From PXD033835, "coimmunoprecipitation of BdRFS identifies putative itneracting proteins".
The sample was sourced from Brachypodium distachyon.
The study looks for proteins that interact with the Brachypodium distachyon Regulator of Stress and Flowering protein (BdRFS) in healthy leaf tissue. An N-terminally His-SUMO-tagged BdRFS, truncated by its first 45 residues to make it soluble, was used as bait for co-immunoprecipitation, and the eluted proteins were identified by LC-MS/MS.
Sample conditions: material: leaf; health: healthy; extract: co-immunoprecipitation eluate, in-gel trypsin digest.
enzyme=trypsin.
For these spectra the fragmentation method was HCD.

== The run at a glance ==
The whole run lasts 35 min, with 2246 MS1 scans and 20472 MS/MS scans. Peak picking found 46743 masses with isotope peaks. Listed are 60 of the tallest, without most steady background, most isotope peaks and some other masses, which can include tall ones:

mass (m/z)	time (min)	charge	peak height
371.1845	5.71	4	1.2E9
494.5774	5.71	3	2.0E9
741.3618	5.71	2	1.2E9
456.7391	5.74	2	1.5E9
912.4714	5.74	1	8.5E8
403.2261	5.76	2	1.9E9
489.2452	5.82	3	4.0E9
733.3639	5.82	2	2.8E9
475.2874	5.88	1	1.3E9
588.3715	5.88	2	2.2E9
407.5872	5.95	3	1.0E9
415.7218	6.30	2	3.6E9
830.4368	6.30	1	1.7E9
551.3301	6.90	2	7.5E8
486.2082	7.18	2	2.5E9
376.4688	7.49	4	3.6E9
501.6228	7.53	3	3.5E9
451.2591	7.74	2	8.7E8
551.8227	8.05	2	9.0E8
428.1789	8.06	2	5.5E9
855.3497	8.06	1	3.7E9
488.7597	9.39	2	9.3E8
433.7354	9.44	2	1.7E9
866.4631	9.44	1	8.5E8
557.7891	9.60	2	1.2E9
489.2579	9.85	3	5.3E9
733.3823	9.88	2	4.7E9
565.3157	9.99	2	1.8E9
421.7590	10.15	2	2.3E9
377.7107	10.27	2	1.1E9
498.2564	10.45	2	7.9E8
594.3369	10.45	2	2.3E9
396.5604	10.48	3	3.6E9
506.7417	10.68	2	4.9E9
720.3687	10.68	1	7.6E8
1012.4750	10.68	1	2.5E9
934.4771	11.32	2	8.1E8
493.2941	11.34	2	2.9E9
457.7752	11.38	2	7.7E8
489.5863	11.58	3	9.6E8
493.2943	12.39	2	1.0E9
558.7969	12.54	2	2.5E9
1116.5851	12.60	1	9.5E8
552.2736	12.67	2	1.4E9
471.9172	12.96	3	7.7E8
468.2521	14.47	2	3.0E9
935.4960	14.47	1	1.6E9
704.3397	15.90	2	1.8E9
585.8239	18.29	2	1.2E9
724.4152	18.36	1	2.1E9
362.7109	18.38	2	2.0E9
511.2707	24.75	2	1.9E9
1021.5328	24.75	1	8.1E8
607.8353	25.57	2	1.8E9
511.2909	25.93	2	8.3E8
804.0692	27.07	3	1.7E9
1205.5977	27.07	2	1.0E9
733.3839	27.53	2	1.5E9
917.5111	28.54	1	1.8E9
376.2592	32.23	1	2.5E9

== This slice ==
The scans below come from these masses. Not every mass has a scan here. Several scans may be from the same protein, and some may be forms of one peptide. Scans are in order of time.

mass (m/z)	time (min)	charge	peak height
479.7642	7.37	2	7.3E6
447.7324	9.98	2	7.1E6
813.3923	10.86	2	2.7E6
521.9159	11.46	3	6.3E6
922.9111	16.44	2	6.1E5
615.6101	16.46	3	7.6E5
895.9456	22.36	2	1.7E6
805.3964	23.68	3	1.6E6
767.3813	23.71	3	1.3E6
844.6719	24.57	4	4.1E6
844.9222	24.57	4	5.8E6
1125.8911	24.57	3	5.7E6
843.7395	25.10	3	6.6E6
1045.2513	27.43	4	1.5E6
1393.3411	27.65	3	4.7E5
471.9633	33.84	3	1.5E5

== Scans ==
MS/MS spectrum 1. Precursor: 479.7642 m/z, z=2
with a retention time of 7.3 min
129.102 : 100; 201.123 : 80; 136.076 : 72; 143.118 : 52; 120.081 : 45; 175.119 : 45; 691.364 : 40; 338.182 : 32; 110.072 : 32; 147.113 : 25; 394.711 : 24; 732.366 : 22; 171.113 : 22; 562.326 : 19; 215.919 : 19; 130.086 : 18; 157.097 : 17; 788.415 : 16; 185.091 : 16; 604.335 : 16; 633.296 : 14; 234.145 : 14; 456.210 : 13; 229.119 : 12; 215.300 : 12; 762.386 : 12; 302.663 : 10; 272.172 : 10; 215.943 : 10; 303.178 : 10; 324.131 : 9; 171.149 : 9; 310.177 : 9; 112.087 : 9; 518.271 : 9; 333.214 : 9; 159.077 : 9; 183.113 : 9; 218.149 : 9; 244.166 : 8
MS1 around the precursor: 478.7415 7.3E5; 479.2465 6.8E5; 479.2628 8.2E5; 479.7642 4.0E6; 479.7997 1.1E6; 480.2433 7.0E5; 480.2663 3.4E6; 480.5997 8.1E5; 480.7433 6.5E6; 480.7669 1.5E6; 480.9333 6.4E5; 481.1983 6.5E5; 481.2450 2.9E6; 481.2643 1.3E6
Annotation:
129.102: y1-H2O
143.118: a2
691.364: y7
147.113: y1
394.711: y8²⁺
171.113: b2
130.086: y1-NH3
788.415: y8
604.335: y6
234.145: y2
456.210: internal-PSGVD
333.214: y3
Likeliest peptide: AVPSGVDVSK (very high)
From: Plastocyanin (LOC100827604, I1H252)

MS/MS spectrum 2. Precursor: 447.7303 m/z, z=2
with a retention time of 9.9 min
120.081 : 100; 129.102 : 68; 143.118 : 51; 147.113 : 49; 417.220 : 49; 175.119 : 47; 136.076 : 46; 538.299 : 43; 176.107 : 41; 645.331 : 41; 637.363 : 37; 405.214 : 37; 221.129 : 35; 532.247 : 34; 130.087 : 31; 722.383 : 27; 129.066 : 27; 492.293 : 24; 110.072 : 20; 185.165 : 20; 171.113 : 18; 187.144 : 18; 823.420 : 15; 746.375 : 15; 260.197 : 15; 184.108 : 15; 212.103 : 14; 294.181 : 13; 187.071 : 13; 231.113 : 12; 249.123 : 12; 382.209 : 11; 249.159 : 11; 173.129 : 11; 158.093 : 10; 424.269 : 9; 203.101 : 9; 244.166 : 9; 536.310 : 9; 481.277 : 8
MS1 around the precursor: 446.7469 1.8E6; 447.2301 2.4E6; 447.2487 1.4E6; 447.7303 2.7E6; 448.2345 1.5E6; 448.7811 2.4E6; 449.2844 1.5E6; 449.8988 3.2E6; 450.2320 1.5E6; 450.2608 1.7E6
Annotation:
120.081: Imm-F
129.102: y1-H2O
147.113: y1
637.363: y5
405.214: y3-H2O
130.087: y1-NH3
129.066: b2
823.420: y7
294.181: y2
536.310: y4
Likeliest peptide: AGETIT(fo)FK (high)
From: Plastocyanin (LOC100827604, I1H252)

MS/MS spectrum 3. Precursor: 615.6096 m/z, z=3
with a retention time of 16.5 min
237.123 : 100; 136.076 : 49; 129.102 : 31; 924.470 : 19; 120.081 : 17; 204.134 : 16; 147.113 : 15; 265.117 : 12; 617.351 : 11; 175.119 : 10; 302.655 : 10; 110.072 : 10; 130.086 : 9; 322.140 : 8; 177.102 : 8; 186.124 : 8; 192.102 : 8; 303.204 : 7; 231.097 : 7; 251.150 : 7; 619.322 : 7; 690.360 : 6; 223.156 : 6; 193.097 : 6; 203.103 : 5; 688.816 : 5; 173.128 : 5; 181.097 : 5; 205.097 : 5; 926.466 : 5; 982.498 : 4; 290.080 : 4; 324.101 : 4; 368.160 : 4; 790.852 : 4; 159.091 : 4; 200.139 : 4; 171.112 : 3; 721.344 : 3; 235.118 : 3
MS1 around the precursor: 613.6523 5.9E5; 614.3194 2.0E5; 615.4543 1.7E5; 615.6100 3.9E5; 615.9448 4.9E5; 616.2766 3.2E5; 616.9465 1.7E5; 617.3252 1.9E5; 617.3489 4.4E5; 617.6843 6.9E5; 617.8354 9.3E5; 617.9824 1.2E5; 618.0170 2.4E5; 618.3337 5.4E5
Annotation:
237.123: a2
136.076: Imm-Y
129.102: y1-H2O
924.470: y10
120.081: Imm-F
204.134: y2
147.113: y1
265.117: b2
110.072: Imm-H
130.086: y1-NH3
322.140: b3
177.102: internal-GF-CO
186.124: y2-H2O
303.204: y3
619.322: y7
690.360: y8
205.097: internal-GF
290.080: internal-C(cam)E
324.101: internal-YC(cam)
368.160: internal-YGF
790.852: y15²⁺
235.118: internal-PH
Likeliest peptide: TYGFYC(cam)EPHAGAGMVGK (very high)
From: Plastocyanin (LOC100827604, I1H252)

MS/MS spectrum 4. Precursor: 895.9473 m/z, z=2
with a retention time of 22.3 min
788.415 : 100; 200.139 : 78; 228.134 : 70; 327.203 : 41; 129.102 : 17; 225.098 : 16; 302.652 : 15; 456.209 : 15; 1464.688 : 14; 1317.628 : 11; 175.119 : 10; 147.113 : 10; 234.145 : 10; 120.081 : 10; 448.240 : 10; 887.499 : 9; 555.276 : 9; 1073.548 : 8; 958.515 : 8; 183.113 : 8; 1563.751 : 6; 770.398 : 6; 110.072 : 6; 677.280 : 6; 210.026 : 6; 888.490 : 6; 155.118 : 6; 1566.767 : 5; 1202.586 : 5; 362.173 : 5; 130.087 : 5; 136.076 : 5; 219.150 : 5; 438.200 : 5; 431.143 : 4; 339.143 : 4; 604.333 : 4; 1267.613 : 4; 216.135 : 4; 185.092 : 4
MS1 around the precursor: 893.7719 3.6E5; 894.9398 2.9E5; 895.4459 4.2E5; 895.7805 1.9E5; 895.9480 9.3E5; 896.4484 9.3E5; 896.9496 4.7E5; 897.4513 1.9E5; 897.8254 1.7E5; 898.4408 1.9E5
Against scan 1, this peptide measures about 832.37 Da heavier. The peaks in common include that scan's y1, y2, y6 and y8.
Annotation:
788.415: y8
200.139: a2
228.134: b2
327.203: b3
129.102: y1-H2O
456.209: internal-PSGVD
1464.688: y14
1317.628: y13
147.113: y1
234.145: y2
120.081: Imm-F
448.240: y4
555.276: internal-PSGVDV
1073.548: y11
958.515: y10
1563.751: y15
770.398: y8-H2O
1202.586: y12
362.173: internal-VFD
130.087: y1-NH3
431.143: internal-DEDA
604.333: y6
216.135: y2-H2O
185.092: internal-PS
Likeliest peptide: NIVFDEDAVPSGVDVSK (very high)
From: Plastocyanin (LOC100827604, I1H252)

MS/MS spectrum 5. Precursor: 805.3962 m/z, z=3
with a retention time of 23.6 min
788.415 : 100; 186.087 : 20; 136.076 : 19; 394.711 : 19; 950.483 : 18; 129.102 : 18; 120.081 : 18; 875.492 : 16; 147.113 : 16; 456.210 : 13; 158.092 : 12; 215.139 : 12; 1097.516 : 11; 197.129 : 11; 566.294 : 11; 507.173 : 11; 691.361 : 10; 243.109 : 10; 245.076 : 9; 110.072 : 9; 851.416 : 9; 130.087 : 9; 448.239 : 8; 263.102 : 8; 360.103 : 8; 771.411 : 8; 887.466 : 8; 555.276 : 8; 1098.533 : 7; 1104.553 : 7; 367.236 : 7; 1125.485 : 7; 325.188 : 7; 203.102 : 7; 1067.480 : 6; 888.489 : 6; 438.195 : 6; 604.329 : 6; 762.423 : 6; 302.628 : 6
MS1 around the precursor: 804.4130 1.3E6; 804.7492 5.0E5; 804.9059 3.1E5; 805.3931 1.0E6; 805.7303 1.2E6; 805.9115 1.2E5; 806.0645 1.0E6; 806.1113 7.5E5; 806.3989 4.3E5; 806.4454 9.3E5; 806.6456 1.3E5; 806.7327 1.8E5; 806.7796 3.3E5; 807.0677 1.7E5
Against scan 4, the neutral mass is about 623.29 Da heavier. Shared peaks include that scan's y1, y4, y6 and y8. Shifted by that mass: scan 4's b2 to 851.416 (b8 here), b3 to 950.483 (b9 here).
Annotation:
788.415: y8
186.087: b2
394.711: y8²⁺
950.483: b9
129.102: y1-H2O
120.081: Imm-F
147.113: y1
456.210: internal-PSGVD
158.092: a2
197.129: internal-VP
507.173: internal-FDED
691.361: y7
243.109: b3
245.076: internal-DE
110.072: Imm-H
851.416: b8
130.087: y1-NH3
448.239: y4
263.102: internal-FD
360.103: internal-DED
555.276: internal-PSGVDV
604.329: y6
Likeliest peptide: NAGFPHNIVFDEDAVPSGVDVSK (high)
From: Plastocyanin (LOC100827604, I1H252)

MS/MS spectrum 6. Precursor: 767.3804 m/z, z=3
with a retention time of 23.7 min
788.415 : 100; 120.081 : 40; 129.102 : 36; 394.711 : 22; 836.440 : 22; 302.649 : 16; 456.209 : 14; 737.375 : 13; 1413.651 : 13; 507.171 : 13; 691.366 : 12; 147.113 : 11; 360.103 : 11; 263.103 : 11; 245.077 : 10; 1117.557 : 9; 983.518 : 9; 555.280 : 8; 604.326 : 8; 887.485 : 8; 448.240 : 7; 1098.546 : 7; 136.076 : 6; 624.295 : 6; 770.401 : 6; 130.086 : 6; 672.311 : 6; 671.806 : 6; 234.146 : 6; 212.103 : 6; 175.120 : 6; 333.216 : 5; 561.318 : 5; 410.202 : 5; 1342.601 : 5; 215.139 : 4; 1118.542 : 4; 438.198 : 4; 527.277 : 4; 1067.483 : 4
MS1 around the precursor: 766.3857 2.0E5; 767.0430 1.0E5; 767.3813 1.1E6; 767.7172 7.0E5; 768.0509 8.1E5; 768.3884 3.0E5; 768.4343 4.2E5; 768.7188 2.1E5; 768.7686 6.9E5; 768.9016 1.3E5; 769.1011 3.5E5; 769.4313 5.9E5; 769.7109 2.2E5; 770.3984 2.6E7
Relative to scan 5, the neutral mass is about 114.05 Da lighter. The two peak together, so the shorter may have broken off the longer in the ion source. The peaks in common include that scan's y1, y4, y6, y7, y8 and y8²⁺. Moved by the same mass: that scan's b8 to 737.375 (b7 here), b9 to 836.440 (b8 here).
Annotation:
788.415: y8
120.081: Imm-F
129.102: y1-H2O
394.711: y8²⁺
836.440: b8
456.209: internal-PSGVD
737.375: b7
1413.651: b13
507.171: internal-FDED
691.366: y7
147.113: y1
360.103: internal-DED
263.103: internal-FD
245.077: internal-DE
983.518: b9
555.280: internal-PSGVDV
604.326: y6
887.485: y9
448.240: y4
1098.546: b10
624.295: b6
770.401: y8-H2O
130.086: y1-NH3
672.311: b12²⁺+i
671.806: b12²⁺
234.146: y2
333.216: y3
561.318: internal-PHNIV
1342.601: b12
Likeliest peptide: AGFPHNIVFDEDAVPSGVDVSK (very high)
From: Plastocyanin (LOC100827604, I1H252)

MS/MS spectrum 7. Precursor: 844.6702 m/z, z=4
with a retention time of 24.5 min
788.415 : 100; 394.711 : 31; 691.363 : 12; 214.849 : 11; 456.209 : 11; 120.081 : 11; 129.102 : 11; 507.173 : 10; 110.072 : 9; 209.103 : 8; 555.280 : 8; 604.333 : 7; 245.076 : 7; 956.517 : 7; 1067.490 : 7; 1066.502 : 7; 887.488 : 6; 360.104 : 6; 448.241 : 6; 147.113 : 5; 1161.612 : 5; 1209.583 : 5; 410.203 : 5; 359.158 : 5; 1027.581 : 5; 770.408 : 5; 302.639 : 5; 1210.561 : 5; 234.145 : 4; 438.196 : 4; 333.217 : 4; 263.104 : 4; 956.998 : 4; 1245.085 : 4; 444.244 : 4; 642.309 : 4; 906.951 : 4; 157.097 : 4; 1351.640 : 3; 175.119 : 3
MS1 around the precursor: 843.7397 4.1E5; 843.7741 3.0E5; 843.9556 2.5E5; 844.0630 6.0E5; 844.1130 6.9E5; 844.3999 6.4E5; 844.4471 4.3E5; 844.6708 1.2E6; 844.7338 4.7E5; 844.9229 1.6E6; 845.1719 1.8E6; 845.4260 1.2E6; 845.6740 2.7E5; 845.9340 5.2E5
Against scan 5, this peptide measures about 961.48 Da heavier. The peaks in common include scan 5's y1, y4, y6, y7, y8 and y8²⁺.
Annotation:
788.415: y8
394.711: y8²⁺
691.363: y7
456.209: internal-PSGVD
120.081: Imm-F
129.102: y1-H2O
507.173: internal-FDED
110.072: Imm-H
555.280: b6-H2O
604.333: y6
245.076: internal-DE
887.488: y9
360.104: internal-DED
448.241: y4
147.113: y1
1209.583: b22²⁺
359.158: b4
770.408: y8-H2O
234.145: y2
333.217: y3
263.104: internal-FD
1245.085: b23²⁺
444.244: y9²⁺
906.951: b17²⁺
157.097: internal-GV
1351.640: b13
Likeliest peptide: AGETITFKNNAGFPHNIVFDEDAVPSGVDVSK (high)
From: Plastocyanin (LOC100827604, I1H252)

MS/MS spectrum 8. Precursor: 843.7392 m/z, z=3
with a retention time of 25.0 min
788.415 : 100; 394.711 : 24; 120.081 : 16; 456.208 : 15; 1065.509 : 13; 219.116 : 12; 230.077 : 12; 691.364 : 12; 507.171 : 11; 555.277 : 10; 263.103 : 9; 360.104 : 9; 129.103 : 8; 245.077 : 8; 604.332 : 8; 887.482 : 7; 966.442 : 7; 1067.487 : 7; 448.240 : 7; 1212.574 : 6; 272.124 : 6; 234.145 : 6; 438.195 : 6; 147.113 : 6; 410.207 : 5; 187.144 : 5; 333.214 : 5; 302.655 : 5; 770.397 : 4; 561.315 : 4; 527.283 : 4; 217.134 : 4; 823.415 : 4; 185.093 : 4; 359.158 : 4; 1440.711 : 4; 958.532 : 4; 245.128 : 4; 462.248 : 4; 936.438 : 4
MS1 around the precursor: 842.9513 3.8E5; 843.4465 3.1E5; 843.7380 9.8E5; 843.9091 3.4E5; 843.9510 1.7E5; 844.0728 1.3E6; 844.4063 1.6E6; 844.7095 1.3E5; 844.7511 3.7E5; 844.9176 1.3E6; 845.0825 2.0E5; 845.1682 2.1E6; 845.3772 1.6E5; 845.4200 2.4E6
Against scan 5, the neutral mass is about 115.03 Da heavier. The peaks in common include scan 5's y1, y4, y6, y7, y8 and y8²⁺. Shifted by that mass: that scan's b8 to 966.442 (b9 here), b9 to 1065.509 (b10 here).
Annotation:
788.415: y8
394.711: y8²⁺
120.081: Imm-F
456.208: internal-PSGVD
1065.509: b10
230.077: b2
691.364: y7
507.171: internal-FDED
555.277: internal-PSGVDV
263.103: internal-FD
360.104: internal-DED
129.103: y1-H2O
245.077: internal-DE
604.332: y6
887.482: y9
966.442: b9
448.240: y4
1212.574: b11
272.124: internal-GVD
234.145: y2
147.113: y1
333.214: y3
770.397: y8-H2O
561.315: internal-PHNIV
217.134: internal-FP-CO
185.093: internal-PS
359.158: internal-SGVD
958.532: y10
245.128: internal-FP
462.248: internal-PHNI
Likeliest peptide: N(deam)NAGFPHNIVFDEDAVPSGVDVSK (moderate) or NN(deam)AGFPHNIVFDEDAVPSGVDVSK (very low)
Too few site-determining ions to place the modification firmly.
From: Plastocyanin (LOC100827604, I1H252)

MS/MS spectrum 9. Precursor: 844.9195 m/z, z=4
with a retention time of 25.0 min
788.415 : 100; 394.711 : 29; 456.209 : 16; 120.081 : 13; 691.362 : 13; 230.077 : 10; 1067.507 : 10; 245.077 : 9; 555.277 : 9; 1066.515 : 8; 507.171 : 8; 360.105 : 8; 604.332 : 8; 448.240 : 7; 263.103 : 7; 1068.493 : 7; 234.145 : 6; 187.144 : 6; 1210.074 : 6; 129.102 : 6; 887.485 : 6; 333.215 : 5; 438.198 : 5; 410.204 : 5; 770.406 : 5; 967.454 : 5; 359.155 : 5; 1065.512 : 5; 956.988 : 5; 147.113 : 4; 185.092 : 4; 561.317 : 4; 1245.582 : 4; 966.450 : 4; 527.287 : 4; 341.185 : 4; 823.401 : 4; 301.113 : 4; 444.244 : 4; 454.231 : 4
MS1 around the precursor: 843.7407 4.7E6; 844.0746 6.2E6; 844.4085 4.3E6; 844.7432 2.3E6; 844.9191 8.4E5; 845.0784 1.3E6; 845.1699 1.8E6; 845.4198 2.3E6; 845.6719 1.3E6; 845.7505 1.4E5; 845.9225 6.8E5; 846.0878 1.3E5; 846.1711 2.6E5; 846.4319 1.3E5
Annotation:
788.415: y8
394.711: y8²⁺
456.209: internal-PSGVD
120.081: Imm-F
691.362: y7
230.077: internal-N(deam)N
245.077: internal-DE
555.277: b6-H2O
507.171: internal-FDED
360.105: internal-DED
604.332: y6
448.240: y4
263.103: internal-FD
234.145: y2
1210.074: b22²⁺
129.102: y1-H2O
887.485: y9
333.215: y3
770.406: y8-H2O
359.155: b4
956.988: b18²⁺
147.113: y1
185.092: internal-PS
561.317: internal-PHNIV
1245.582: b23²⁺
341.185: internal-VPSG
301.113: internal-N(deam)NA
444.244: y9²⁺
454.231: b5-H2O
Likeliest peptide: AGETITFKN(deam)NAGFPHNIVFDEDAVPSGVDVSK (very low) or AGETITFKNNAGFPHN(deam)IVFDEDAVPSGVDVSK (very low) or AGETITFKNN(deam)AGFPHNIVFDEDAVPSGVDVSK (very low)
Too few site-determining ions to place the modification firmly.
From: Plastocyanin (LOC100827604, I1H252), if the peptide is right

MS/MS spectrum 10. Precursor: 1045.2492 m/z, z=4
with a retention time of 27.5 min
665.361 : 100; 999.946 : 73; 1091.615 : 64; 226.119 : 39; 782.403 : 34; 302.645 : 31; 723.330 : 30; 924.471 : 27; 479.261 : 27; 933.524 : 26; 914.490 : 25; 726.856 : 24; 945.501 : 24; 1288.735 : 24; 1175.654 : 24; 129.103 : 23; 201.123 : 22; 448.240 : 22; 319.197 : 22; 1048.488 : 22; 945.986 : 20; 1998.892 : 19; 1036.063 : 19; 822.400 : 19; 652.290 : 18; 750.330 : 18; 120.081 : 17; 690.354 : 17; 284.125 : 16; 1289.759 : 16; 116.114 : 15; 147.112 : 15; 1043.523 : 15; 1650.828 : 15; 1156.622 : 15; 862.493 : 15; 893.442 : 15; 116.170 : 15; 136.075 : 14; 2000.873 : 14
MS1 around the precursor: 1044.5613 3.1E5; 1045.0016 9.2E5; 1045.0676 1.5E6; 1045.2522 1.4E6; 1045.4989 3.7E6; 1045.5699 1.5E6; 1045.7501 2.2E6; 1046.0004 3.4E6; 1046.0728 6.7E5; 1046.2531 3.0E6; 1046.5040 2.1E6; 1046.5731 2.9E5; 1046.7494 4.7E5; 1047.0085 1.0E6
Compared with scan 3, this peptide measures about 2333.16 Da heavier. Recurring here: that scan's y1, y8 and y10.
Annotation:
999.946: y19²⁺
226.119: internal-APG
924.471: y10
129.103: y1-H2O
201.123: b2
1048.488: b9
1998.892: y19
750.330: b6
120.081: Imm-F
690.354: y8
284.125: internal-PGE
147.112: y1
136.075: Imm-Y
Likeliest peptide: ISQEEYLNAPGETFSVTLTVPGTYGFYC(cam)EPHAGAGMVGK (low)
From: Plastocyanin (LOC100827604, I1H252), if the peptide is right

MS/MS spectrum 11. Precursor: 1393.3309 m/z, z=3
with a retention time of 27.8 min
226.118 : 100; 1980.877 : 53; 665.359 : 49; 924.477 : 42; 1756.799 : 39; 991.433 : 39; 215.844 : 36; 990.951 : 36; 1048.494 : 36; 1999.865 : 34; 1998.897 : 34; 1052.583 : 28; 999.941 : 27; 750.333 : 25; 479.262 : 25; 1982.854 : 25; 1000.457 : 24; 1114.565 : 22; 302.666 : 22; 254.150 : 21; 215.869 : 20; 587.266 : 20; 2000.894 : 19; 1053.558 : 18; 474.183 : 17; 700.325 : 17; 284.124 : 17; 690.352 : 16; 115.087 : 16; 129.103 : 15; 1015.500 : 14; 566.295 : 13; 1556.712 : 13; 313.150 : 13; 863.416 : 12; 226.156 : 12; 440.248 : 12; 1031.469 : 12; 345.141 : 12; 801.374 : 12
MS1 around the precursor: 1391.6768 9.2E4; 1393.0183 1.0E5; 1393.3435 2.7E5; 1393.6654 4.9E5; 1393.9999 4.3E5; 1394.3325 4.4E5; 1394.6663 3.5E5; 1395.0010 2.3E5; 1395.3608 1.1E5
Annotation:
226.118: internal-APG
1980.877: y19-H2O
924.477: y10
991.433: y19-NH3²⁺
990.951: y19-H2O²⁺
1048.494: b9
1998.897: y19
999.941: y19²⁺
750.333: b6
254.150: internal-VPG
587.266: b5
474.183: internal-SQEE
284.124: internal-PGE
690.352: y8
129.103: y1-H2O
1556.712: y30-H2O²⁺
863.416: b7
1031.469: b9-NH3
345.141: internal-SQE
Likeliest peptide: ISQEEYLNAPGETFSVTLTVPGTYGFYC(cam)EPHAGAGMVGK (low)
From: Plastocyanin (LOC100827604, I1H252), if the peptide is right

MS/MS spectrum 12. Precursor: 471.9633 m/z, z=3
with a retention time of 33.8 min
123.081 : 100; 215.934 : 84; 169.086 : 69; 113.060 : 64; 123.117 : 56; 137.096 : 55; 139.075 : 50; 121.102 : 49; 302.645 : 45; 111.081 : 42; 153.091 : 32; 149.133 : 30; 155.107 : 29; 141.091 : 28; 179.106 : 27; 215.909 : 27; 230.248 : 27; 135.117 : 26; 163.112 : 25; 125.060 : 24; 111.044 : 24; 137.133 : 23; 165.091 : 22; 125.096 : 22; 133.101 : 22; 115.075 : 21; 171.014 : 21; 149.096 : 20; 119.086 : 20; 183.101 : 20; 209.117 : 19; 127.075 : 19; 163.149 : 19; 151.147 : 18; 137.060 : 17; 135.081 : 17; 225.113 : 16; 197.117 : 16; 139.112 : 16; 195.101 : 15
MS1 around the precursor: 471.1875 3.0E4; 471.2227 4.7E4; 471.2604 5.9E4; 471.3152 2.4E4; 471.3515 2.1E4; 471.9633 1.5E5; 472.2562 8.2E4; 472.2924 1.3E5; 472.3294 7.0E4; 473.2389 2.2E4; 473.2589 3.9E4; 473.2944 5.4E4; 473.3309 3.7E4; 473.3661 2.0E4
Annotation: no assignments
Likeliest peptide: none found

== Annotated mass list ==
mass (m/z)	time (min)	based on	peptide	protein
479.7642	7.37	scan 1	AVPSGVDVSK	Plastocyanin (I1H252)
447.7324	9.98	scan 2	AGETIT(fo)FK	Plastocyanin (I1H252)
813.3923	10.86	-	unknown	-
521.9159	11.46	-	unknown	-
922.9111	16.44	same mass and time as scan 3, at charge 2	TYGFYC(cam)EPHAGAGMVGK	Plastocyanin (I1H252)
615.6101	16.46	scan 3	TYGFYC(cam)EPHAGAGMVGK	Plastocyanin (I1H252)
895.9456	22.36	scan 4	NIVFDEDAVPSGVDVSK	Plastocyanin (I1H252)
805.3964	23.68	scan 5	NAGFPHNIVFDEDAVPSGVDVSK	Plastocyanin (I1H252)
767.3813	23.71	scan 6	AGFPHNIVFDEDAVPSGVDVSK	Plastocyanin (I1H252)
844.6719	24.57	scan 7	AGETITFKNNAGFPHNIVFDEDAVPSGVDVSK	Plastocyanin (I1H252)
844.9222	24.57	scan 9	AGETITFKN(deam)NAGFPHNIVFDEDAVPSGVDVSK (only a guess)	Plastocyanin (I1H252), if the peptide is right
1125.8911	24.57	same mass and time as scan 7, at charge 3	AGETITFKNNAGFPHNIVFDEDAVPSGVDVSK	Plastocyanin (I1H252)
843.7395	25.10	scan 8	N(deam)NAGFPHNIVFDEDAVPSGVDVSK (site uncertain)	Plastocyanin (I1H252)
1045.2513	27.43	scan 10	ISQEEYLNAPGETFSVTLTVPGTYGFYC(cam)EPHAGAGMVGK (uncertain)	Plastocyanin (I1H252), if the peptide is right
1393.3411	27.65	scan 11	ISQEEYLNAPGETFSVTLTVPGTYGFYC(cam)EPHAGAGMVGK (uncertain)	Plastocyanin (I1H252), if the peptide is right
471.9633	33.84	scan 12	unknown	-

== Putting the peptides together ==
- Scans 1, 2, 3, 4, 5, 6, 7 and 8: 8 peptides of Plastocyanin (LOC100827604, I1H252). These scans cover residues 82-113 and 136-152 of its 156 residues. Scans 9, 10 and 11 may belong here too.